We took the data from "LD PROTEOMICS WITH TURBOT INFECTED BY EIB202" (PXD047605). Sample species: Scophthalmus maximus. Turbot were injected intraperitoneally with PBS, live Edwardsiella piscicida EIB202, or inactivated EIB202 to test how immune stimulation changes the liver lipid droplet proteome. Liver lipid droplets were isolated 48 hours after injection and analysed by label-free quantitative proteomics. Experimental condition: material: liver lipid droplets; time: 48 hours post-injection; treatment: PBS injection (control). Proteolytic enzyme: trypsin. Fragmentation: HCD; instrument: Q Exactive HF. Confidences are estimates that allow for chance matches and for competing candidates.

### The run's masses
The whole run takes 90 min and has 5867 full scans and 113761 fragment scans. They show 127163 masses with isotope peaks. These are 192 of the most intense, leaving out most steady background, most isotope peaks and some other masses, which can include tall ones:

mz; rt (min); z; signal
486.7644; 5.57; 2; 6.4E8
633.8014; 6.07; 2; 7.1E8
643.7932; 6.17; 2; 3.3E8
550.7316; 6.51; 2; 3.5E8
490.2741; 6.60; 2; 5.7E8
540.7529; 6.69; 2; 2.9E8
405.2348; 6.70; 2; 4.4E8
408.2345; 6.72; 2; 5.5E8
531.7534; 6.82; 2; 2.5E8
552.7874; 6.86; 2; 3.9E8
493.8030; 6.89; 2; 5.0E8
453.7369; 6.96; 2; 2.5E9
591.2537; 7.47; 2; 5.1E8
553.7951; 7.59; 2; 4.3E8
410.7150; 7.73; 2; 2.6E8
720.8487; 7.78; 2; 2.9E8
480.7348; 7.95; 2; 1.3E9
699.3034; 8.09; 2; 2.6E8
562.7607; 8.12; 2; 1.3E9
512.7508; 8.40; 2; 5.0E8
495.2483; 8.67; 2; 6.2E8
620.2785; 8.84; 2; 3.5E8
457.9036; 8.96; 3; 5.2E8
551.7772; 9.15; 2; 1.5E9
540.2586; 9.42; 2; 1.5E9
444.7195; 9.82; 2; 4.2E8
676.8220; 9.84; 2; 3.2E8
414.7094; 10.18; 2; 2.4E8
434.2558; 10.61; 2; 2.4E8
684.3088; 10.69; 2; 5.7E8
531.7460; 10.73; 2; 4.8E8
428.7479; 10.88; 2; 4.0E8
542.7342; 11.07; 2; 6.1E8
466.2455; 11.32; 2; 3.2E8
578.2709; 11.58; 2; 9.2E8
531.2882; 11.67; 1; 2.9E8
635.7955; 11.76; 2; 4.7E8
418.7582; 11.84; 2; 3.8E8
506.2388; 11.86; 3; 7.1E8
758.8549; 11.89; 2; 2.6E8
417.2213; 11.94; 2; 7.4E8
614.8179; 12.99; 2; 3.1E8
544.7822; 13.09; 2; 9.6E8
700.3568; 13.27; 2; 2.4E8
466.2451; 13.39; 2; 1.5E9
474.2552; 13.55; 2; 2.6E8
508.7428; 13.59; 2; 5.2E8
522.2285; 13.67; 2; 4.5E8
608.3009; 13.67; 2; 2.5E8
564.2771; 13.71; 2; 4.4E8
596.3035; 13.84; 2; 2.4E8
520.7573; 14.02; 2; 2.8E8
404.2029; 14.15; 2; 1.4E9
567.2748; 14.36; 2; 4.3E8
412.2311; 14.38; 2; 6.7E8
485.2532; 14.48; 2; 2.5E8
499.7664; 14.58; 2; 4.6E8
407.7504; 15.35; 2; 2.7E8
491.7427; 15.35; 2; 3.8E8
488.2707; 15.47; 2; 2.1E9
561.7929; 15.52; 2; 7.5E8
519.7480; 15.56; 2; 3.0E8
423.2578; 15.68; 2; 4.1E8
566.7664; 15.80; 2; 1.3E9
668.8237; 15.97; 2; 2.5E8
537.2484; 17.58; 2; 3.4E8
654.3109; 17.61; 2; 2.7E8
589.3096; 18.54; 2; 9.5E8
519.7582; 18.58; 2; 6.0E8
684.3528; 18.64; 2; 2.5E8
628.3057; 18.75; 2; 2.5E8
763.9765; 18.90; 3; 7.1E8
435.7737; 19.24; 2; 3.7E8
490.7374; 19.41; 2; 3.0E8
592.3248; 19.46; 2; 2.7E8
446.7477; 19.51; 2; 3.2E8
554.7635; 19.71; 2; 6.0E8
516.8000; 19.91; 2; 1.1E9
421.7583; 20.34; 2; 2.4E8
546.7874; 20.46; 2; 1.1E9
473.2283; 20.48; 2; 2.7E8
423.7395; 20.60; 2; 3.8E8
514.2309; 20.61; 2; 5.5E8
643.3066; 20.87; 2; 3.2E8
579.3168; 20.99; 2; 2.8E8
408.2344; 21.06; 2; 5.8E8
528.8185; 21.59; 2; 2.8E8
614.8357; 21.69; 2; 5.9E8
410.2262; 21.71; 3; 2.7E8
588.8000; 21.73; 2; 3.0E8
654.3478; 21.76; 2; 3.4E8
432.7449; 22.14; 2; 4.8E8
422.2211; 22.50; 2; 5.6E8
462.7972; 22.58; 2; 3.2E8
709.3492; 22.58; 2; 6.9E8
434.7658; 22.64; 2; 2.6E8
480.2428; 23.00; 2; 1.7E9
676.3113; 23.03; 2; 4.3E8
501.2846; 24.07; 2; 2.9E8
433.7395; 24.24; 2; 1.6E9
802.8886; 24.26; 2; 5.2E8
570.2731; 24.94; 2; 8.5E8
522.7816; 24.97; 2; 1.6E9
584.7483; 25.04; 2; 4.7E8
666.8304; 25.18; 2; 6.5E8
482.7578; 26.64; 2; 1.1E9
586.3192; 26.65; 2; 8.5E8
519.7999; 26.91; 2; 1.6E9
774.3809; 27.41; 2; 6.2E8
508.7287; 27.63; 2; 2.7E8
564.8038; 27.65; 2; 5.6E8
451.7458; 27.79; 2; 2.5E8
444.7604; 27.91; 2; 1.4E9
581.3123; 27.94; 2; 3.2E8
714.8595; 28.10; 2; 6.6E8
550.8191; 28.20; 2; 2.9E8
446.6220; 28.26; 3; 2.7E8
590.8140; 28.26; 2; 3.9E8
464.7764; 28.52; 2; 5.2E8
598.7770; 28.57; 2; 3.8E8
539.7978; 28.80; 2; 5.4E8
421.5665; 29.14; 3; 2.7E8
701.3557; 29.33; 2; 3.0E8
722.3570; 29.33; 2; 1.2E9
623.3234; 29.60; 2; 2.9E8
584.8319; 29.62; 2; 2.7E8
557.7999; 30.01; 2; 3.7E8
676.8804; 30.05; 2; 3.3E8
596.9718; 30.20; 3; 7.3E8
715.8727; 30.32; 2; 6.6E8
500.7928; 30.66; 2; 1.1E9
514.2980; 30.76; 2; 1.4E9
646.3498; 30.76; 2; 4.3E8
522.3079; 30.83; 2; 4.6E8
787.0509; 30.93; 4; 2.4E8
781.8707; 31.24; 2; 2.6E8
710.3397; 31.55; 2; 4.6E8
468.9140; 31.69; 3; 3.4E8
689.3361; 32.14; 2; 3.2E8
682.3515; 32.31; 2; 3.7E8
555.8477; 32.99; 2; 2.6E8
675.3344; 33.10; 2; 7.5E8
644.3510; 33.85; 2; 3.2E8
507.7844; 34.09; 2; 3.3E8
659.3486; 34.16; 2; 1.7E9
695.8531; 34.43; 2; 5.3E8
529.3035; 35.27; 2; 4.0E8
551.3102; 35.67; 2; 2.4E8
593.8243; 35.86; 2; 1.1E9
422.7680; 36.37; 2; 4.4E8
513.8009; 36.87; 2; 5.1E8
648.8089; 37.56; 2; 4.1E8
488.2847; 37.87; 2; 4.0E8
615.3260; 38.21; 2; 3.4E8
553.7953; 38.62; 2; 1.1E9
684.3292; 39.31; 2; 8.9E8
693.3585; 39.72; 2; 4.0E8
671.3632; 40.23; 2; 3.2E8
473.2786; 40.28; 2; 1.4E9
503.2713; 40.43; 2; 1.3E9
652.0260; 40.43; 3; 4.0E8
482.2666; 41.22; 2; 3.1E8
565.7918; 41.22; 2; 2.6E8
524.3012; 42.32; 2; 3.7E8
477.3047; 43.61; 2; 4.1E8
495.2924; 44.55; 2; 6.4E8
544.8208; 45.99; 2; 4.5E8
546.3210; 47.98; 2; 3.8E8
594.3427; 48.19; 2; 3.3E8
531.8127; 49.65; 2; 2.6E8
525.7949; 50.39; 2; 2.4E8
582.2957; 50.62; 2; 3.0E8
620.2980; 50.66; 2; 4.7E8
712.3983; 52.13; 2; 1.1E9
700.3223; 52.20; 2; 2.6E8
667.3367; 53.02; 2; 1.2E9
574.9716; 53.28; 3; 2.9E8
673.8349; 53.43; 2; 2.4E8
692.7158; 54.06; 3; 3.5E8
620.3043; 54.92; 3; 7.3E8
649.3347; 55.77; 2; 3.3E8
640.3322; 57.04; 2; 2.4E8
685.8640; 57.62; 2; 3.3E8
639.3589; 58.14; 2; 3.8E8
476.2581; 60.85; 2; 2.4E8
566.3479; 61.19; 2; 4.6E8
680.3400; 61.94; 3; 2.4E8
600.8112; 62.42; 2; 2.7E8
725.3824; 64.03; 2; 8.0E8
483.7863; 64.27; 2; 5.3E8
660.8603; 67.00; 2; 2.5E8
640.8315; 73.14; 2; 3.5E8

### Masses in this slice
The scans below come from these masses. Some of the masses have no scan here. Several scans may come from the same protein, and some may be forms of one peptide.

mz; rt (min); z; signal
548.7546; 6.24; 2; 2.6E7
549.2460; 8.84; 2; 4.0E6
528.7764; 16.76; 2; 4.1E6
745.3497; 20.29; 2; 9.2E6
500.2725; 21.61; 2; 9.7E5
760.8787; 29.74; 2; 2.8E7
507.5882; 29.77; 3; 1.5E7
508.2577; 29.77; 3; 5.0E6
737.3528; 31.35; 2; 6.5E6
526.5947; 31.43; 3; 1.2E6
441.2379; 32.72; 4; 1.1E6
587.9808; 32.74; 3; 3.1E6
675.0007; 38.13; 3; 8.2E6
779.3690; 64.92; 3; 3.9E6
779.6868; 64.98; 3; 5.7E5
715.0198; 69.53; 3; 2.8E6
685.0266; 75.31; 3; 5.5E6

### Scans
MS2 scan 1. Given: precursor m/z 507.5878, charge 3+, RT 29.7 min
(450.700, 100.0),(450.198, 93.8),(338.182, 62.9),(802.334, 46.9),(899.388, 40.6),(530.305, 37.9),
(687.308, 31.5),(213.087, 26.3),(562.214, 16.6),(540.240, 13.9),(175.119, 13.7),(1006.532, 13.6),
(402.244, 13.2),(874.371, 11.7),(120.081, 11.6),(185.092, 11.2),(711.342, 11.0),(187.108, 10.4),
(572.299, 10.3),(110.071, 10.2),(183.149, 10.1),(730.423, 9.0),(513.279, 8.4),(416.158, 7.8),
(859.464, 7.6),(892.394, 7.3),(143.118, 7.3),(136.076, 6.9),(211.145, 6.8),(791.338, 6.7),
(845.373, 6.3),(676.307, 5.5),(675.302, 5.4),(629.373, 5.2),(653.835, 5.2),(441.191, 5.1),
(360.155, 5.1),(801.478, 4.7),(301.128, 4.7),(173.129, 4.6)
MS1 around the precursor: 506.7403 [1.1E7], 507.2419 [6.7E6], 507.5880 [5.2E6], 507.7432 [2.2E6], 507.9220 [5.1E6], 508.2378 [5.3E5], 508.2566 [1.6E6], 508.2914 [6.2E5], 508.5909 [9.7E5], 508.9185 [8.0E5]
ID: VDYHFETVQNLR - firm
Annotated peaks:
(450.700, 100.0) ?,(450.198, 93.8) ?,(338.182, 62.9) ?,(802.334, 46.9) ?,(899.388, 40.6) ?,(530.305, 37.9) y4+,
(687.308, 31.5) ?,(213.087, 26.3) ?,(562.214, 16.6) ?,(540.240, 13.9) ?,(175.119, 13.7) y1+,(1006.532, 13.6) y8+,
(402.244, 13.2) y3+,(874.371, 11.7) b7-H2O+,(120.081, 11.6) F immonium,(185.092, 11.2) ?,(711.342, 11.0) y11++,(187.108, 10.4) a2+,
(572.299, 10.3) y9++,(110.071, 10.2) H immonium,(183.149, 10.1) ?,(730.423, 9.0) y6+,(513.279, 8.4) y4-NH3+,(416.158, 7.8) DYH internal,
(859.464, 7.6) y7+,(892.394, 7.3) ?,(143.118, 7.3) ?,(136.076, 6.9) Y immonium,(211.145, 6.8) ?,(791.338, 6.7) b6+,
(845.373, 6.3) ?,(676.307, 5.5) ?,(675.302, 5.4) ?,(629.373, 5.2) y5+,(653.835, 5.2) y10++,(441.191, 5.1) ?,
(360.155, 5.1) b3-H2O+,(801.478, 4.7) ?,(301.128, 4.7) ?,(173.129, 4.6) ?
Probable second peptide in the scan: IPDFSDYR/2 at m/z 506.74, with b2+ 211.145, y2+ 338.182, y4+ 540.240, b6+ 675.302, y5+ 687.308, y6+ 802.334, y7+ 899.388

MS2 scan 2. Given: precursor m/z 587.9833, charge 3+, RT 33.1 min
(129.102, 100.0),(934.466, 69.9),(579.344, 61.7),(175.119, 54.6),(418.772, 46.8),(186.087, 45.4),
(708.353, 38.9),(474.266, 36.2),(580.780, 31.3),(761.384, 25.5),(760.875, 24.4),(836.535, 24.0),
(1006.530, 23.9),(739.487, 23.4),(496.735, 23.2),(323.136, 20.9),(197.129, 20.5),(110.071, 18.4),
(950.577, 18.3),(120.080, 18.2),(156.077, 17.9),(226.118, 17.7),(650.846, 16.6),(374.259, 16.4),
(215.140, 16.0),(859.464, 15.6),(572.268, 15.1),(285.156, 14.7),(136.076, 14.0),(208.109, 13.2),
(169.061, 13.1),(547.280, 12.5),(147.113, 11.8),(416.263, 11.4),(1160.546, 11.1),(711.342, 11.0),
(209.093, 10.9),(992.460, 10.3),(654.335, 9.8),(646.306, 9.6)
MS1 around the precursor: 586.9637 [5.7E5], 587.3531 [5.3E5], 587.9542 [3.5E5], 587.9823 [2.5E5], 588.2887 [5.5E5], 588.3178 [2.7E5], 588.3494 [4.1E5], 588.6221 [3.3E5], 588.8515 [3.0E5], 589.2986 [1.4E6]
Relative to scan 1, the neutral mass is about 241.19 Da heavier. The peaks in common include scan 1's y1+, y7+, y8+ and y11++.
ID: LKVDYHFETVQNLR - good
Annotated peaks:
(129.102, 100.0) ?,(934.466, 69.9) ?,(579.344, 61.7) ?,(175.119, 54.6) y1+,(418.772, 46.8) ?,(186.087, 45.4) ?,
(708.353, 38.9) ?,(474.266, 36.2) ?,(580.780, 31.3) ?,(761.384, 25.5) ?,(760.875, 24.4) y12++,(836.535, 24.0) ?,
(1006.530, 23.9) y8+,(739.487, 23.4) ?,(496.735, 23.2) ?,(323.136, 20.9) ?,(197.129, 20.5) ?,(110.071, 18.4) H immonium,
(950.577, 18.3) ?,(120.080, 18.2) F immonium,(156.077, 17.9) ?,(226.118, 17.7) ?,(650.846, 16.6) ?,(374.259, 16.4) ?,
(215.140, 16.0) ?,(859.464, 15.6) y7+,(572.268, 15.1) ?,(285.156, 14.7) ?,(136.076, 14.0) Y immonium,(208.109, 13.2) ?,
(169.061, 13.1) ?,(547.280, 12.5) ?,(147.113, 11.8) ?,(416.263, 11.4) ?,(1160.546, 11.1) ?,(711.342, 11.0) y11++,
(209.093, 10.9) ?,(992.460, 10.3) ?,(654.335, 9.8) ?,(646.306, 9.6) ?

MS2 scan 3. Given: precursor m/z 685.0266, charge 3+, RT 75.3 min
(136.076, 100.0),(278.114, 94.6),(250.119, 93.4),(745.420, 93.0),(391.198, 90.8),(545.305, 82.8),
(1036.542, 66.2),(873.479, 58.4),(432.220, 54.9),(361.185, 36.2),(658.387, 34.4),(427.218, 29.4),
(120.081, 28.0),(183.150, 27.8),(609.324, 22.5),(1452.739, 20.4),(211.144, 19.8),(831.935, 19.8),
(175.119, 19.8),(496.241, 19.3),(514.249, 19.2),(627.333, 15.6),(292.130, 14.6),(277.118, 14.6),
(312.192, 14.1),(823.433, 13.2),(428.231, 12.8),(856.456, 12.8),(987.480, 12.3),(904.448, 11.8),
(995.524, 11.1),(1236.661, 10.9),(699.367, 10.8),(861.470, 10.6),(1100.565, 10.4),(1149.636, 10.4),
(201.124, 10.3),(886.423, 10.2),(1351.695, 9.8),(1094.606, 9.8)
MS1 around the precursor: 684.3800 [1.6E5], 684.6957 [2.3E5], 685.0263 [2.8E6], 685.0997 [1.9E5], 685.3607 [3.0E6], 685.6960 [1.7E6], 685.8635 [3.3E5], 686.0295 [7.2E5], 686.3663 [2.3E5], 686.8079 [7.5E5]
ID: NYIPLTDSIYQSILAGER - firm
Annotated peaks:
(136.076, 100.0) Y immonium,(278.114, 94.6) b2+,(250.119, 93.4) a2+,(745.420, 93.0) y7+,(391.198, 90.8) b3+,(545.305, 82.8) y5+,
(1036.542, 66.2) y9+,(873.479, 58.4) y8+,(432.220, 54.9) y4+,(361.185, 36.2) y3+,(658.387, 34.4) y6+,(427.218, 29.4) PLTD internal,
(120.081, 28.0) ?,(183.150, 27.8) IP-CO internal,(609.324, 22.5) ?,(1452.739, 20.4) y13+,(211.144, 19.8) IP internal,(831.935, 19.8) y15++,
(175.119, 19.8) y1+,(496.241, 19.3) ?,(514.249, 19.2) PLTDS internal,(627.333, 15.6) PLTDSI internal,(292.130, 14.6) YQ internal,(277.118, 14.6) ?,
(312.192, 14.1) PLT internal,(823.433, 13.2) y15-NH3++,(428.231, 12.8) ?,(856.456, 12.8) y8-NH3+,(987.480, 12.3) ?,(904.448, 11.8) b8+,
(995.524, 11.1) ?,(1236.661, 10.9) y11+,(699.367, 10.8) ?,(861.470, 10.6) ?,(1100.565, 10.4) ?,(1149.636, 10.4) y10+,
(201.124, 10.3) SI internal,(886.423, 10.2) b8-H2O+,(1351.695, 9.8) y12+,(1094.606, 9.8) ?

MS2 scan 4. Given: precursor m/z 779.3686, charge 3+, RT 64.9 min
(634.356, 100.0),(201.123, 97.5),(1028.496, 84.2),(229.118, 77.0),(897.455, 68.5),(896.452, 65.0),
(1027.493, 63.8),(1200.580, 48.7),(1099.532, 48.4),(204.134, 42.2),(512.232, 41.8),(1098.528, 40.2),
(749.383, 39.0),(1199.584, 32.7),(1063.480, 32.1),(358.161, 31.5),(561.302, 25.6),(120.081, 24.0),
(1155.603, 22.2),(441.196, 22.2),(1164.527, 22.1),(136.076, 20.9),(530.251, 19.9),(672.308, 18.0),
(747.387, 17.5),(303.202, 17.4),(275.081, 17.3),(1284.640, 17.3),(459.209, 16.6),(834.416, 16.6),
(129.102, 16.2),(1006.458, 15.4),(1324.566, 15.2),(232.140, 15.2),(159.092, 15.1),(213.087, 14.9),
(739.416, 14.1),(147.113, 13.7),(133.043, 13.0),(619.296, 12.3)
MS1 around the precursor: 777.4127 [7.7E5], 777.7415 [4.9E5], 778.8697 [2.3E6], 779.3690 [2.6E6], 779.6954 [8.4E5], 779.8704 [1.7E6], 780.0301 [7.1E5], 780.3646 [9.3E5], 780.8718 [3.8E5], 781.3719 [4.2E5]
ID: SDPLC(+57.02)VLQVC(+57.02)TGGDSWTEVGR - good
Annotated peaks:
(634.356, 100.0) ?,(201.123, 97.5) ?,(1028.496, 84.2) ?,(229.118, 77.0) ?,(897.455, 68.5) ?,(896.452, 65.0) ?,
(1027.493, 63.8) ?,(1200.580, 48.7) ?,(1099.532, 48.4) ?,(204.134, 42.2) ?,(512.232, 41.8) ?,(1098.528, 40.2) ?,
(749.383, 39.0) ?,(1199.584, 32.7) ?,(1063.480, 32.1) y10+,(358.161, 31.5) ?,(561.302, 25.6) y5+,(120.081, 24.0) ?,
(1155.603, 22.2) ?,(441.196, 22.2) ?,(1164.527, 22.1) y11+,(136.076, 20.9) ?,(530.251, 19.9) ?,(672.308, 18.0) b6+,
(747.387, 17.5) y6+,(303.202, 17.4) ?,(275.081, 17.3) ?,(1284.640, 17.3) ?,(459.209, 16.6) ?,(834.416, 16.6) y7+,
(129.102, 16.2) ?,(1006.458, 15.4) y9+,(1324.566, 15.2) y12+,(232.140, 15.2) y2+,(159.092, 15.1) W immonium,(213.087, 14.9) ?,
(739.416, 14.1) ?,(147.113, 13.7) ?,(133.043, 13.0) C(cam) immonium,(619.296, 12.3) ?
Probable second peptide in the scan: DLETAMFDPSFVGK/2 at m/z 778.87, with y1+ 147.113, y2+ 204.134, b2+ 229.118, y3+ 303.202, b3+ 358.161, b4+ 459.209, b5+ 530.251, y6+ 634.356, y7+ 749.383, y8+ 896.452, y9+ 1027.493, y10+ 1098.528, y11+ 1199.584

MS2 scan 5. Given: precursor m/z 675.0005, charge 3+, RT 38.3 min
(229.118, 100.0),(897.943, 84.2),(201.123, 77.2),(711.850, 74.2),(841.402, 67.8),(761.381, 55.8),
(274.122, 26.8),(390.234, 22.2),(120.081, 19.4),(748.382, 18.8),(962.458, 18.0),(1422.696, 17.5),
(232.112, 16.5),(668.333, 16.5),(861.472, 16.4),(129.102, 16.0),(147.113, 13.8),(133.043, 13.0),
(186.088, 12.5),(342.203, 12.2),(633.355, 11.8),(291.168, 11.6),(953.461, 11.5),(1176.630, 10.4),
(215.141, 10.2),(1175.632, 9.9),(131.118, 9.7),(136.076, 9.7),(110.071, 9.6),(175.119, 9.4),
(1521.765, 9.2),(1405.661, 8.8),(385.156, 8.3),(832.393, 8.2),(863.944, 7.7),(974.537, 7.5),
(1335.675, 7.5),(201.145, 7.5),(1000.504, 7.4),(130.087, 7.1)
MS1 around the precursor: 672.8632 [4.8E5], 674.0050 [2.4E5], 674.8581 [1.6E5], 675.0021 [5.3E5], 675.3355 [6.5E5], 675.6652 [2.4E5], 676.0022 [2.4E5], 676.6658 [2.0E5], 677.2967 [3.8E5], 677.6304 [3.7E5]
ID: VELC(+57.02)VSC(+57.02)SNLLDKDVGSK - firm
Annotated peaks:
(229.118, 100.0) b2+,(897.943, 84.2) y16++,(201.123, 77.2) a2+,(711.850, 74.2) y13++,(841.402, 67.8) y15++,(761.381, 55.8) y14++,
(274.122, 26.8) LC(+57.02) internal,(390.234, 22.2) y4+,(120.081, 19.4) ?,(748.382, 18.8) y7+,(962.458, 18.0) y17++,(1422.696, 17.5) y13+,
(232.112, 16.5) ?,(668.333, 16.5) y12++,(861.472, 16.4) y8+,(129.102, 16.0) y1-H2O+,(147.113, 13.8) y1+,(133.043, 13.0) C(cam) immonium,
(186.088, 12.5) ?,(342.203, 12.2) b3+,(633.355, 11.8) y6+,(291.168, 11.6) y3+,(953.461, 11.5) y17-H2O++,(1176.630, 10.4) y11+ M+1,
(215.141, 10.2) ?,(1175.632, 9.9) y11+,(131.118, 9.7) ?,(136.076, 9.7) ?,(110.071, 9.6) ?,(175.119, 9.4) ?,
(1521.765, 9.2) y14+,(1405.661, 8.8) y13-NH3+,(385.156, 8.3) ?,(832.393, 8.2) y15-H2O++,(863.944, 7.7) ?,(974.537, 7.5) y9+,
(1335.675, 7.5) y12+,(201.145, 7.5) ?,(1000.504, 7.4) ?,(130.087, 7.1) y1-NH3+

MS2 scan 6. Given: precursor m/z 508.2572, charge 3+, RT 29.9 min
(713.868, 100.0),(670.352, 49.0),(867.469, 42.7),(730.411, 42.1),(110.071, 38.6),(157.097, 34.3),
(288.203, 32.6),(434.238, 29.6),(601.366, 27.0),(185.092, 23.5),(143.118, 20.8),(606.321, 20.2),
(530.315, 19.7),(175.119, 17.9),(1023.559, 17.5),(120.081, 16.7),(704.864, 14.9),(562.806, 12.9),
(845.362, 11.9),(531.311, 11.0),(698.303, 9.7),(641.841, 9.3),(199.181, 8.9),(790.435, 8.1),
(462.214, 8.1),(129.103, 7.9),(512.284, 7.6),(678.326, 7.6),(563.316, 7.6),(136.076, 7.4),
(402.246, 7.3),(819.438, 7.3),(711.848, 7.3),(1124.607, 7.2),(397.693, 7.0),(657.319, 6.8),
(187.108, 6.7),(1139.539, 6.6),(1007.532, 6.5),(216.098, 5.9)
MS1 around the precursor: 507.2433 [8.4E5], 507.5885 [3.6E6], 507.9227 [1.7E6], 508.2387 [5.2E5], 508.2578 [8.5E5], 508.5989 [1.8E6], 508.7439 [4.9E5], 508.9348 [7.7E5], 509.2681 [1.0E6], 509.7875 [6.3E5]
ID: VDYHFETVQNLR with an M+2 precursor - good
Annotated peaks:
(713.868, 100.0) ?,(670.352, 49.0) ?,(867.469, 42.7) ?,(730.411, 42.1) ?,(110.071, 38.6) H immonium,(157.097, 34.3) ?,
(288.203, 32.6) y2+,(434.238, 29.6) ?,(601.366, 27.0) ?,(185.092, 23.5) ?,(143.118, 20.8) ?,(606.321, 20.2) ?,
(530.315, 19.7) ?,(175.119, 17.9) y1+,(1023.559, 17.5) ?,(120.081, 16.7) F immonium,(704.864, 14.9) ?,(562.806, 12.9) ?,
(845.362, 11.9) ?,(531.311, 11.0) ?,(698.303, 9.7) ?,(641.841, 9.3) ?,(199.181, 8.9) ?,(790.435, 8.1) ?,
(462.214, 8.1) ?,(129.103, 7.9) ?,(512.284, 7.6) ?,(678.326, 7.6) ?,(563.316, 7.6) ?,(136.076, 7.4) Y immonium,
(402.246, 7.3) y3+,(819.438, 7.3) ?,(711.848, 7.3) ?,(1124.607, 7.2) ?,(397.693, 7.0) ?,(657.319, 6.8) ?,
(187.108, 6.7) a2+,(1139.539, 6.6) ?,(1007.532, 6.5) ?,(216.098, 5.9) ?

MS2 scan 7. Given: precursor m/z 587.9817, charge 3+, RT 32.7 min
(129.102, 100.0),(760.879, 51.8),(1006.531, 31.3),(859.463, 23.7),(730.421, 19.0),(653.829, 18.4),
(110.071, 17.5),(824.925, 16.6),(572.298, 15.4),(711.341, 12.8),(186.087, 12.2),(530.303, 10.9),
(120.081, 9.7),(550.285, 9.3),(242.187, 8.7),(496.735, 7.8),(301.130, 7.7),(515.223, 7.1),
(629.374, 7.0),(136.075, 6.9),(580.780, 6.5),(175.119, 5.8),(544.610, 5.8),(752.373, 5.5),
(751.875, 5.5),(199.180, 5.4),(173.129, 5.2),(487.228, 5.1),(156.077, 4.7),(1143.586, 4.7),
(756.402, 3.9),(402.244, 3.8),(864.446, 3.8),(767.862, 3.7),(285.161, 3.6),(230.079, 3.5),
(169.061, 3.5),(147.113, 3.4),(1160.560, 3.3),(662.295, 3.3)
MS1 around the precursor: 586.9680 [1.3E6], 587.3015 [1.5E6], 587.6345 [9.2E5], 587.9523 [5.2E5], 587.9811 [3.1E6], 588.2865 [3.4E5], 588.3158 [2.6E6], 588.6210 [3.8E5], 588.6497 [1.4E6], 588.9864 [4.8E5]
The same precursor as scan 2 and at about the same time. Recurring here: scan 2's y1+, y7+, y8+, y11++ and y12++.
ID: LKVDYHFETVQNLR - firm
Annotated peaks:
(129.102, 100.0) ?,(760.879, 51.8) y12++,(1006.531, 31.3) y8+,(859.463, 23.7) y7+,(730.421, 19.0) y6+,(653.829, 18.4) y10++,
(110.071, 17.5) H immonium,(824.925, 16.6) y13++,(572.298, 15.4) y9++,(711.341, 12.8) y11++,(186.087, 12.2) ?,(530.303, 10.9) y4+,
(120.081, 9.7) F immonium,(550.285, 9.3) y13+++,(242.187, 8.7) b2+,(496.735, 7.8) ?,(301.130, 7.7) YH internal,(515.223, 7.1) VDYH internal,
(629.374, 7.0) y5+,(136.075, 6.9) Y immonium,(580.780, 6.5) ?,(175.119, 5.8) y1+,(544.610, 5.8) ?,(752.373, 5.5) y12-H2O++ M+1,
(751.875, 5.5) y12-H2O++,(199.180, 5.4) ?,(173.129, 5.2) ?,(487.228, 5.1) ?,(156.077, 4.7) ?,(1143.586, 4.7) y9+,
(756.402, 3.9) b6+,(402.244, 3.8) y3+,(864.446, 3.8) ?,(767.862, 3.7) ?,(285.161, 3.6) ?,(230.079, 3.5) ?,
(169.061, 3.5) ?,(147.113, 3.4) ?,(1160.560, 3.3) ?,(662.295, 3.3) ?

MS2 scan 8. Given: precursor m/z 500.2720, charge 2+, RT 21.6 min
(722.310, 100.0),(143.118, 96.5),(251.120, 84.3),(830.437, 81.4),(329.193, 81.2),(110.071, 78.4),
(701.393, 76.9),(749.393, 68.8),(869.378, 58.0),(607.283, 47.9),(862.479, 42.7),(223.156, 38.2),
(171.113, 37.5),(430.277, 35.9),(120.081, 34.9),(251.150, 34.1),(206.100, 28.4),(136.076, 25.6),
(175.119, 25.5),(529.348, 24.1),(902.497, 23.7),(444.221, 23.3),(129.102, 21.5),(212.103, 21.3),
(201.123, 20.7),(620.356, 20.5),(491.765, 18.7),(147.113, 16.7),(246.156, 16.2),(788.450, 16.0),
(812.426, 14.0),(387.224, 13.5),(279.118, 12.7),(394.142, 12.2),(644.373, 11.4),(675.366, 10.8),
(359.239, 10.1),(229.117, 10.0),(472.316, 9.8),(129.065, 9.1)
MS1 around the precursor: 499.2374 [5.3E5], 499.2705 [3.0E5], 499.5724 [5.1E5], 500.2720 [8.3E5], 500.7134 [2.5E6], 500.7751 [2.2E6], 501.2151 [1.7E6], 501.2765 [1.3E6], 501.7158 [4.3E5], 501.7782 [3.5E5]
ID: HLEALFNR - firm
Annotated peaks:
(722.310, 100.0) ?,(143.118, 96.5) ?,(251.120, 84.3) ?,(830.437, 81.4) ?,(329.193, 81.2) ?,(110.071, 78.4) H immonium,
(701.393, 76.9) ?,(749.393, 68.8) y6+,(869.378, 58.0) ?,(607.283, 47.9) ?,(862.479, 42.7) y7+,(223.156, 38.2) a2+,
(171.113, 37.5) ?,(430.277, 35.9) ?,(120.081, 34.9) F immonium,(251.150, 34.1) b2+,(206.100, 28.4) ?,(136.076, 25.6) ?,
(175.119, 25.5) y1+,(529.348, 24.1) ?,(902.497, 23.7) ?,(444.221, 23.3) ?,(129.102, 21.5) ?,(212.103, 21.3) ?,
(201.123, 20.7) ?,(620.356, 20.5) y5+,(491.765, 18.7) p-NH3++,(147.113, 16.7) ?,(246.156, 16.2) ?,(788.450, 16.0) ?,
(812.426, 14.0) ?,(387.224, 13.5) ?,(279.118, 12.7) ?,(394.142, 12.2) ?,(644.373, 11.4) ?,(675.366, 10.8) ?,
(359.239, 10.1) ?,(229.117, 10.0) ?,(472.316, 9.8) ?,(129.065, 9.1) ?
Probable second peptide in the scan: GLEGDVAIAR/2 at m/z 500.77, with b2+ 171.113, y2+ 246.156, y3+ 359.239, y4+ 430.277, y5+ 529.348, y6+ 644.373, y7+ 701.393, y8+ 830.437

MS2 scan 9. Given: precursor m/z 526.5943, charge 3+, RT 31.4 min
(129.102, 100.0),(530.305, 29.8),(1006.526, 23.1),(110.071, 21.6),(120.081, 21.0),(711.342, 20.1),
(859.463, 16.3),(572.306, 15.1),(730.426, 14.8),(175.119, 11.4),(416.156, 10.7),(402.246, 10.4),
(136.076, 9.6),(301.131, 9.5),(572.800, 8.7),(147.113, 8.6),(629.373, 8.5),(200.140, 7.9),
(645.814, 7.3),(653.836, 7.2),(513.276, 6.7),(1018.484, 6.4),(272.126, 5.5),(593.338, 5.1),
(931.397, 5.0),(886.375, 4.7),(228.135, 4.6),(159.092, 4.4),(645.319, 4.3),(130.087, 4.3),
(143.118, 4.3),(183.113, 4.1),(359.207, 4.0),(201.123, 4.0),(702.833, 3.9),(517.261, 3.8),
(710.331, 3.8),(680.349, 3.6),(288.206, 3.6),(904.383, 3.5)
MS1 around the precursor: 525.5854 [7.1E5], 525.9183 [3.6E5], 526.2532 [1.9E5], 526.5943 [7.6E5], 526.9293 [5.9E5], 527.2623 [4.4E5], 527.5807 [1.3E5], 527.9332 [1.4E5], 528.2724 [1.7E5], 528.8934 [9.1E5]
Relative to scan 1, this peptide measures about 57.02 Da heavier. Shared peaks include that scan's y4+, y5+, y6+, y7+, y8+, y9++, y10++ and y11++.
ID: (+57.02)-VDYHFETVQNLR - good
Annotated peaks:
(129.102, 100.0) a1+,(530.305, 29.8) y4+,(1006.526, 23.1) y8+,(110.071, 21.6) H immonium,(120.081, 21.0) F immonium,(711.342, 20.1) y11++,
(859.463, 16.3) y7+,(572.306, 15.1) y9++,(730.426, 14.8) y6+,(175.119, 11.4) y1+,(416.156, 10.7) DYH internal,(402.246, 10.4) y3+,
(136.076, 9.6) Y immonium,(301.131, 9.5) YH internal,(572.800, 8.7) ?,(147.113, 8.6) ?,(629.373, 8.5) y5+,(200.140, 7.9) VQ-CO internal,
(645.814, 7.3) ?,(653.836, 7.2) y10++,(513.276, 6.7) y4-NH3+,(1018.484, 6.4) ?,(272.126, 5.5) b2+,(593.338, 5.1) ?,
(931.397, 5.0) b7-H2O+,(886.375, 4.7) ?,(228.135, 4.6) VQ internal,(159.092, 4.4) ?,(645.319, 4.3) y10-NH3++,(130.087, 4.3) ?,
(143.118, 4.3) ?,(183.113, 4.1) TV-H2O internal,(359.207, 4.0) ?,(201.123, 4.0) TV internal,(702.833, 3.9) y11-NH3++,(517.261, 3.8) ?,
(710.331, 3.8) ?,(680.349, 3.6) ?,(288.206, 3.6) y2+,(904.383, 3.5) ?

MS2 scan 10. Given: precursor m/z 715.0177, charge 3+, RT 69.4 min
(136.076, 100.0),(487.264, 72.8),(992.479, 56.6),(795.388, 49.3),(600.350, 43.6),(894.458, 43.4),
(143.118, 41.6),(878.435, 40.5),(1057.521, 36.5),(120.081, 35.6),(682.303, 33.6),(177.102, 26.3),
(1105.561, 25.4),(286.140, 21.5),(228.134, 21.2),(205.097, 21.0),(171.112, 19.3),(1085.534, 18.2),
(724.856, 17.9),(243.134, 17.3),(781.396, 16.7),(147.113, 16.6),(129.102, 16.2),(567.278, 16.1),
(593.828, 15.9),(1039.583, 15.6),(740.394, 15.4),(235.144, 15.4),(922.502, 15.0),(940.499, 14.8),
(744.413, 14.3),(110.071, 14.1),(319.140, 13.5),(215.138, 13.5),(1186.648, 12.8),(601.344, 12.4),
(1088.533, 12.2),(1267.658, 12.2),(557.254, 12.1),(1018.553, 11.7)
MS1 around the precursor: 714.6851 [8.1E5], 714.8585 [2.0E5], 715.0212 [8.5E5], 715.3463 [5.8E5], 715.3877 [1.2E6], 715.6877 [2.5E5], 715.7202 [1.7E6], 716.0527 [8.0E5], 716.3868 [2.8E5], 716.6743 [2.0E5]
ID: GFNPSAVSDPLYVLDYEQK with an M+1 precursor - firm
Annotated peaks:
(136.076, 100.0) Y immonium,(487.264, 72.8) ?,(992.479, 56.6) ?,(795.388, 49.3) y6+,(600.350, 43.6) ?,(894.458, 43.4) y7+,
(143.118, 41.6) AV-CO internal,(878.435, 40.5) ?,(1057.521, 36.5) y8+,(120.081, 35.6) F immonium,(682.303, 33.6) y5+,(177.102, 26.3) a2+,
(1105.561, 25.4) ?,(286.140, 21.5) ?,(228.134, 21.2) ?,(205.097, 21.0) b2+,(171.112, 19.3) AV internal,(1085.534, 18.2) b11+,
(724.856, 17.9) ?,(243.134, 17.3) ?,(781.396, 16.7) ?,(147.113, 16.6) y1+,(129.102, 16.2) y1-H2O+,(567.278, 16.1) y4+,
(593.828, 15.9) ?,(1039.583, 15.6) ?,(740.394, 15.4) ?,(235.144, 15.4) ?,(922.502, 15.0) ?,(940.499, 14.8) ?,
(744.413, 14.3) ?,(110.071, 14.1) ?,(319.140, 13.5) b3+,(215.138, 13.5) ?,(1186.648, 12.8) ?,(601.344, 12.4) ?,
(1088.533, 12.2) ?,(1267.658, 12.2) y10+,(557.254, 12.1) PSAVSD internal,(1018.553, 11.7) ?

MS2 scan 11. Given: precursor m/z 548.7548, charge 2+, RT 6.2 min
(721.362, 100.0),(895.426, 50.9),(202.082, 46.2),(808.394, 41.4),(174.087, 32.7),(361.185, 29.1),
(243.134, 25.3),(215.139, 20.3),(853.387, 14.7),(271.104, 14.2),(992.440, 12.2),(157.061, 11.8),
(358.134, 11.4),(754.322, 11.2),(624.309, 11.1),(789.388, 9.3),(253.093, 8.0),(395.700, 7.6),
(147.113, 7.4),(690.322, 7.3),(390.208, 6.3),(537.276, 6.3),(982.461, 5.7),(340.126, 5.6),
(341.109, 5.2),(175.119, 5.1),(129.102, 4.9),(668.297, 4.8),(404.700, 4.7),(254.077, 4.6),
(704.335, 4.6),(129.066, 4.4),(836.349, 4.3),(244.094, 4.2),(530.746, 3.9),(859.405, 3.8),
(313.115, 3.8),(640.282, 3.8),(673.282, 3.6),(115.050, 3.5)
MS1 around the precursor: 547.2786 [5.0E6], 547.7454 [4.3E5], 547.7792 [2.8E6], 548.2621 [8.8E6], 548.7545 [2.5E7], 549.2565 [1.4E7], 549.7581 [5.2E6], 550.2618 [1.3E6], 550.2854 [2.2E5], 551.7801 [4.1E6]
ID: NSSSPSFSQR - firm
Annotated peaks:
(721.362, 100.0) y6+,(895.426, 50.9) y8+,(202.082, 46.2) b2+,(808.394, 41.4) y7+,(174.087, 32.7) a2+,(361.185, 29.1) y6++,
(243.134, 25.3) ?,(215.139, 20.3) ?,(853.387, 14.7) ?,(271.104, 14.2) b3-H2O+,(992.440, 12.2) ?,(157.061, 11.8) ?,
(358.134, 11.4) b4-H2O+,(754.322, 11.2) ?,(624.309, 11.1) y5+,(789.388, 9.3) ?,(253.093, 8.0) ?,(395.700, 7.6) y7-H2O++,
(147.113, 7.4) ?,(690.322, 7.3) ?,(390.208, 6.3) y3+,(537.276, 6.3) y4+,(982.461, 5.7) y9+,(340.126, 5.6) ?,
(341.109, 5.2) ?,(175.119, 5.1) y1+,(129.102, 4.9) ?,(668.297, 4.8) ?,(404.700, 4.7) y7++,(254.077, 4.6) ?,
(704.335, 4.6) y6-NH3+,(129.066, 4.4) ?,(836.349, 4.3) ?,(244.094, 4.2) ?,(530.746, 3.9) ?,(859.405, 3.8) ?,
(313.115, 3.8) ?,(640.282, 3.8) ?,(673.282, 3.6) ?,(115.050, 3.5) ?

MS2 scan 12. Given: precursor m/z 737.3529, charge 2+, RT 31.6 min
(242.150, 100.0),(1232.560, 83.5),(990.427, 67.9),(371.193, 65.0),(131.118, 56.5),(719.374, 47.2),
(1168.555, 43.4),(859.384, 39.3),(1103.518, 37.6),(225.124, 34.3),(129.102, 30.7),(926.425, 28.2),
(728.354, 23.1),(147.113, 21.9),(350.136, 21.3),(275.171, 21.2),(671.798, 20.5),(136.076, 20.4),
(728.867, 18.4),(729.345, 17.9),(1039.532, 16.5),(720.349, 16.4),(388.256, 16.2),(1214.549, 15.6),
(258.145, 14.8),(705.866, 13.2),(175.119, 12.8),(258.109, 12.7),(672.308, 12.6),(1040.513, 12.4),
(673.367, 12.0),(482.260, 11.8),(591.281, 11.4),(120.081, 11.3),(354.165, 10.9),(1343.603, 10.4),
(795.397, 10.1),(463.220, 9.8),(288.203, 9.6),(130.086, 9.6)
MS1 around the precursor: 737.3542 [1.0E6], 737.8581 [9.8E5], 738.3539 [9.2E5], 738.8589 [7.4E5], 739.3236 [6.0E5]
ID: LQEIMEM(+15.99)TSTFK - firm
Annotated peaks:
(242.150, 100.0) b2+,(1232.560, 83.5) y10+,(990.427, 67.9) y8+,(371.193, 65.0) b3+,(131.118, 56.5) ?,(719.374, 47.2) ?,
(1168.555, 43.4) y10-CH4SO+,(859.384, 39.3) y7+,(1103.518, 37.6) y9+,(225.124, 34.3) b2-NH3+,(129.102, 30.7) y1-H2O+,(926.425, 28.2) y8-CH4SO+,
(728.354, 23.1) p-H2O++,(147.113, 21.9) y1+,(350.136, 21.3) ?,(275.171, 21.2) ?,(671.798, 20.5) y11-H2O++,(136.076, 20.4) ?,
(728.867, 18.4) ?,(729.345, 17.9) ?,(1039.532, 16.5) ?,(720.349, 16.4) ?,(388.256, 16.2) ?,(1214.549, 15.6) y10-H2O+,
(258.145, 14.8) ?,(705.866, 13.2) ?,(175.119, 12.8) ?,(258.109, 12.7) QE internal,(672.308, 12.6) ?,(1040.513, 12.4) ?,
(673.367, 12.0) ?,(482.260, 11.8) y4+,(591.281, 11.4) ?,(120.081, 11.3) F immonium,(354.165, 10.9) b3-NH3+,(1343.603, 10.4) ?,
(795.397, 10.1) ?,(463.220, 9.8) ?,(288.203, 9.6) ?,(130.086, 9.6) y1-NH3+

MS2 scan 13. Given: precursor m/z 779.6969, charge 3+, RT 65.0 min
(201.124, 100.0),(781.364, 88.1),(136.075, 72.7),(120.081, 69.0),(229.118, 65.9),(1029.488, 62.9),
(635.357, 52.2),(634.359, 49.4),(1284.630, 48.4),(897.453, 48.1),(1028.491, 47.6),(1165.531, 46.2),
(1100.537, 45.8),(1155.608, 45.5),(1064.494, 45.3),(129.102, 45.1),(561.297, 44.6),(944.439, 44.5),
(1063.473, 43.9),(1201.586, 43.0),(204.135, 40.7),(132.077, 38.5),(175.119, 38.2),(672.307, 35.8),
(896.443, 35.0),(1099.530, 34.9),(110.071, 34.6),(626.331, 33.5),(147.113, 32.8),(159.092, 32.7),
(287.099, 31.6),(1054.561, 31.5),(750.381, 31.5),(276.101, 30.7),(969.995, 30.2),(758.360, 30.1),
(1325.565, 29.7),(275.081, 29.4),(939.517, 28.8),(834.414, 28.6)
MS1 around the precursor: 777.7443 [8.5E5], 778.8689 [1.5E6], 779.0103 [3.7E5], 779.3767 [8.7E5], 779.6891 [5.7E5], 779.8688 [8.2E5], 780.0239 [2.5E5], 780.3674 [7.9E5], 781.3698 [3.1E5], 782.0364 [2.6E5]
ID: SDPLC(+57.02)VLQVC(+57.02)TGGDSWTEVGR with an M+1 precursor - good
Annotated peaks:
(201.124, 100.0) ?,(781.364, 88.1) ?,(136.075, 72.7) ?,(120.081, 69.0) ?,(229.118, 65.9) ?,(1029.488, 62.9) ?,
(635.357, 52.2) ?,(634.359, 49.4) ?,(1284.630, 48.4) ?,(897.453, 48.1) ?,(1028.491, 47.6) ?,(1165.531, 46.2) ?,
(1100.537, 45.8) ?,(1155.608, 45.5) ?,(1064.494, 45.3) ?,(129.102, 45.1) ?,(561.297, 44.6) y5+,(944.439, 44.5) ?,
(1063.473, 43.9) y10+,(1201.586, 43.0) ?,(204.135, 40.7) ?,(132.077, 38.5) ?,(175.119, 38.2) y1+,(672.307, 35.8) b6+,
(896.443, 35.0) ?,(1099.530, 34.9) ?,(110.071, 34.6) ?,(626.331, 33.5) ?,(147.113, 32.8) ?,(159.092, 32.7) W immonium,
(287.099, 31.6) ?,(1054.561, 31.5) ?,(750.381, 31.5) ?,(276.101, 30.7) ?,(969.995, 30.2) ?,(758.360, 30.1) ?,
(1325.565, 29.7) ?,(275.081, 29.4) ?,(939.517, 28.8) ?,(834.414, 28.6) y7+

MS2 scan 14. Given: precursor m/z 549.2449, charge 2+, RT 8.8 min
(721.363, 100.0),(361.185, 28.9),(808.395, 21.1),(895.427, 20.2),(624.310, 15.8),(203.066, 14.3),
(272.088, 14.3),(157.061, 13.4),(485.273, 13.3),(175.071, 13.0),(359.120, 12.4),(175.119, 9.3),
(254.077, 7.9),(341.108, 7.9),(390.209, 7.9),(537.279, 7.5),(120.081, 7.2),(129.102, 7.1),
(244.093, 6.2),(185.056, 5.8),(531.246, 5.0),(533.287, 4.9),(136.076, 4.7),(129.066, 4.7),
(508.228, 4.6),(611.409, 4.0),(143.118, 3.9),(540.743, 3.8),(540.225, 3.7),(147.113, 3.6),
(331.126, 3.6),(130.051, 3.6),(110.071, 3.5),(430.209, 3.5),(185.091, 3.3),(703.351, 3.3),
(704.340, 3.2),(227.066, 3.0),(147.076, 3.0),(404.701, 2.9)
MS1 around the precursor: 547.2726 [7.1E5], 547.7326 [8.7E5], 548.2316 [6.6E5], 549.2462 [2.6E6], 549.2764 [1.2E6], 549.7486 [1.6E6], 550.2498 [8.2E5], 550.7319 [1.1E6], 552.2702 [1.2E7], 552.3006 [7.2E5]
Against scan 11, the neutral mass is about 0.98 Da heavier. Shared peaks include that scan's y3+, y4+, y5+, y6+, y6++, y7+, y7++ and y8+. Shifted by that mass: scan 11's b2+ to 203.066.
ID: N(+0.98)SSSPSFSQR - firm
Annotated peaks:
(721.363, 100.0) y6+,(361.185, 28.9) y6++,(808.395, 21.1) y7+,(895.427, 20.2) y8+,(624.310, 15.8) y5+,(203.066, 14.3) b2+,
(272.088, 14.3) b3-H2O+,(157.061, 13.4) ?,(485.273, 13.3) ?,(175.071, 13.0) a2+,(359.120, 12.4) b4-H2O+,(175.119, 9.3) y1+,
(254.077, 7.9) ?,(341.108, 7.9) ?,(390.209, 7.9) y3+,(537.279, 7.5) y4+,(120.081, 7.2) F immonium,(129.102, 7.1) ?,
(244.093, 6.2) ?,(185.056, 5.8) b2-H2O+,(531.246, 5.0) ?,(533.287, 4.9) ?,(136.076, 4.7) ?,(129.066, 4.7) ?,
(508.228, 4.6) ?,(611.409, 4.0) ?,(143.118, 3.9) ?,(540.743, 3.8) ?,(540.225, 3.7) ?,(147.113, 3.6) ?,
(331.126, 3.6) ?,(130.051, 3.6) ?,(110.071, 3.5) ?,(430.209, 3.5) ?,(185.091, 3.3) SP internal,(703.351, 3.3) y6-H2O+,
(704.340, 3.2) y6-NH3+,(227.066, 3.0) ?,(147.076, 3.0) ?,(404.701, 2.9) y7++

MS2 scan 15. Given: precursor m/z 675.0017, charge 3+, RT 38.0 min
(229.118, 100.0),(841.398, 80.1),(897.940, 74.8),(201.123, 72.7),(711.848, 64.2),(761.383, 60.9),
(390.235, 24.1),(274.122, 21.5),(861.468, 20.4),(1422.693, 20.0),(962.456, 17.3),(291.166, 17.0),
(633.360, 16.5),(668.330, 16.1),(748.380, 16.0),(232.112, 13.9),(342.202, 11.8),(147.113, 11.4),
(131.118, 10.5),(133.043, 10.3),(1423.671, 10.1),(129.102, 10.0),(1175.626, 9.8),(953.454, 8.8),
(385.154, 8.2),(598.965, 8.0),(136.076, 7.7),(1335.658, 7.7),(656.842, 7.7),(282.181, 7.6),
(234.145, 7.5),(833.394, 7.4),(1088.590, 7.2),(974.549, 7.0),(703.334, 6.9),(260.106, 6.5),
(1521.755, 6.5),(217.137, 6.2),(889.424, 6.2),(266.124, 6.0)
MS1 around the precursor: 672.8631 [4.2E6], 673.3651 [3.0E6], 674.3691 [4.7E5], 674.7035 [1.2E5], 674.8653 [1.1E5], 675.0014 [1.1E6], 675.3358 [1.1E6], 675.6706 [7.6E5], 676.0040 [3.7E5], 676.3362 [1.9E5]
The same precursor as scan 5 and at about the same time. Recurring here: scan 5's y12++, y13+, y13++, y14+, y14++, y15++, y16++ and y17++.
ID: VELC(+57.02)VSC(+57.02)SNLLDKDVGSK - firm
Annotated peaks:
(229.118, 100.0) b2+,(841.398, 80.1) y15++,(897.940, 74.8) y16++,(201.123, 72.7) a2+,(711.848, 64.2) y13++,(761.383, 60.9) y14++,
(390.235, 24.1) y4+,(274.122, 21.5) LC(+57.02) internal,(861.468, 20.4) y8+,(1422.693, 20.0) y13+,(962.456, 17.3) y17++,(291.166, 17.0) y3+,
(633.360, 16.5) y6+,(668.330, 16.1) y12++,(748.380, 16.0) y7+,(232.112, 13.9) C(+57.02)V-CO internal,(342.202, 11.8) b3+,(147.113, 11.4) y1+,
(131.118, 10.5) ?,(133.043, 10.3) C(cam) immonium,(1423.671, 10.1) ?,(129.102, 10.0) y1-H2O+,(1175.626, 9.8) y11+,(953.454, 8.8) y17-H2O++,
(385.154, 8.2) ?,(598.965, 8.0) y16+++,(136.076, 7.7) ?,(1335.658, 7.7) y12+,(656.842, 7.7) ?,(282.181, 7.6) ?,
(234.145, 7.5) y2+,(833.394, 7.4) ?,(1088.590, 7.2) y10+,(974.549, 7.0) y9+,(703.334, 6.9) y13-NH3++,(260.106, 6.5) C(+57.02)V internal,
(1521.755, 6.5) y14+,(217.137, 6.2) ?,(889.424, 6.2) y16-NH3++,(266.124, 6.0) ?

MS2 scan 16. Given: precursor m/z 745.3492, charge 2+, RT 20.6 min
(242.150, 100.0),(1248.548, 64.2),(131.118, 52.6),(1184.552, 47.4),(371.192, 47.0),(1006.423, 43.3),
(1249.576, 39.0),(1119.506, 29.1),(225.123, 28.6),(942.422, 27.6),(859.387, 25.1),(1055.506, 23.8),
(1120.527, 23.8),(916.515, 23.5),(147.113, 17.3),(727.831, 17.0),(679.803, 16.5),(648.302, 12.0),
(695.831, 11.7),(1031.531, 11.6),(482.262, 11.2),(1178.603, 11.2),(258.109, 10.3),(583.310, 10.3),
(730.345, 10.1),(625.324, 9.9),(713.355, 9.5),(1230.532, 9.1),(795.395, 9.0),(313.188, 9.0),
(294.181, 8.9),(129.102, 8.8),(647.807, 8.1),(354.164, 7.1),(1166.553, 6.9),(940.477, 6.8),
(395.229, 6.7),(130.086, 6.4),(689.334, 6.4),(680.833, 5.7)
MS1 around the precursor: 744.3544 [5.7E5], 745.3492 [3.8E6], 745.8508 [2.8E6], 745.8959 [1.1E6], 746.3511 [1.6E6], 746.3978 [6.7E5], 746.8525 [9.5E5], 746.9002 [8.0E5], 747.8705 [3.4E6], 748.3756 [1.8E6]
Relative to scan 12, this peptide measures about 15.99 Da heavier. Shared peaks include scan 12's b2+, b3+, y1+, y4+ and y7+. Moved by the same mass: scan 12's y8+ to 1006.423, y9+ to 1119.506, y10+ to 1248.548.
ID: LQEIM(+15.99)EM(+15.99)TSTFK - firm
Annotated peaks:
(242.150, 100.0) b2+,(1248.548, 64.2) y10+,(131.118, 52.6) ?,(1184.552, 47.4) y10-CH4SO+,(371.192, 47.0) b3+,(1006.423, 43.3) y8+,
(1249.576, 39.0) ?,(1119.506, 29.1) y9+,(225.123, 28.6) b2-NH3+,(942.422, 27.6) y8-CH4SO+,(859.387, 25.1) y7+,(1055.506, 23.8) y9-CH4SO+,
(1120.527, 23.8) ?,(916.515, 23.5) ?,(147.113, 17.3) y1+,(727.831, 17.0) ?,(679.803, 16.5) y11-H2O++,(648.302, 12.0) ?,
(695.831, 11.7) ?,(1031.531, 11.6) ?,(482.262, 11.2) y4+,(1178.603, 11.2) ?,(258.109, 10.3) QE internal,(583.310, 10.3) y5+,
(730.345, 10.1) y6+,(625.324, 9.9) ?,(713.355, 9.5) p-CH4SO++,(1230.532, 9.1) y10-H2O+,(795.395, 9.0) ?,(313.188, 9.0) ?,
(294.181, 8.9) y2+,(129.102, 8.8) y1-H2O+,(647.807, 8.1) ?,(354.164, 7.1) b3-NH3+,(1166.553, 6.9) ?,(940.477, 6.8) ?,
(395.229, 6.7) y3+,(130.086, 6.4) y1-NH3+,(689.334, 6.4) ?,(680.833, 5.7) ?

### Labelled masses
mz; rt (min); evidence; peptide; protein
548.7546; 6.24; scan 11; NSSSPSFSQR; Copine-3 (A0A2U9BE80)
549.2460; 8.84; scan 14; N(+0.98)SSSPSFSQR; Copine-3 (A0A2U9BE80)
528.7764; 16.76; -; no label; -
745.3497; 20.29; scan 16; LQEIM(+15.99)EM(+15.99)TSTFK; long-chain-fatty-acid--CoA ligase (A0A6A4SUB2)
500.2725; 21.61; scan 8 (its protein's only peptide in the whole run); HLEALFNR; Zinc transporter ZIP6 (A0A2U9BIM7) (rests on one peptide)
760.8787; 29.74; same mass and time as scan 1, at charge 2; VDYHFETVQNLR; Copine-3 (A0A2U9BE80)
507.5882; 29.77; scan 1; VDYHFETVQNLR; Copine-3 (A0A2U9BE80)
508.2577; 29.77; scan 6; VDYHFETVQNLR with an M+2 precursor; Copine-3 (A0A2U9BE80)
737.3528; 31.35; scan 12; LQEIMEM(+15.99)TSTFK; long-chain-fatty-acid--CoA ligase (A0A6A4SUB2)
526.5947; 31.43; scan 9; (+57.02)-VDYHFETVQNLR; Copine-3 (A0A2U9BE80)
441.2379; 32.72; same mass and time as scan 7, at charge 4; LKVDYHFETVQNLR; Copine-3 (A0A2U9BE80)
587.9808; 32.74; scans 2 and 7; LKVDYHFETVQNLR; Copine-3 (A0A2U9BE80)
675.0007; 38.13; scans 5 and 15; VELC(+57.02)VSC(+57.02)SNLLDKDVGSK; Copine-3 (A0A2U9BE80)
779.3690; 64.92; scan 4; SDPLC(+57.02)VLQVC(+57.02)TGGDSWTEVGR; Copine-3 (A0A2U9BE80)
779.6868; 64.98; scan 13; SDPLC(+57.02)VLQVC(+57.02)TGGDSWTEVGR with an M+1 precursor; Copine-3 (A0A2U9BE80)
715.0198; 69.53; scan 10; GFNPSAVSDPLYVLDYEQK with an M+1 precursor; long-chain-fatty-acid--CoA ligase (A0A6A4SUB2)
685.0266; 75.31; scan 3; NYIPLTDSIYQSILAGER; long-chain-fatty-acid--CoA ligase (A0A6A4SUB2)

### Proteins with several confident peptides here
- Scans 1, 2, 4, 5, 6, 7, 9, 11, 13, 14 and 15: 5 peptides of Copine-3 (SMAX5B_002796, A0A2U9BE80). These scans cover residues 8-46 and 52-75 of its 542 residues.
- Scans 3, 10, 12 and 16: 3 peptides of long-chain-fatty-acid--CoA ligase (F2P81_009300, A0A6A4SUB2). These scans cover residues 796-807 and 817-853 of its 855 residues.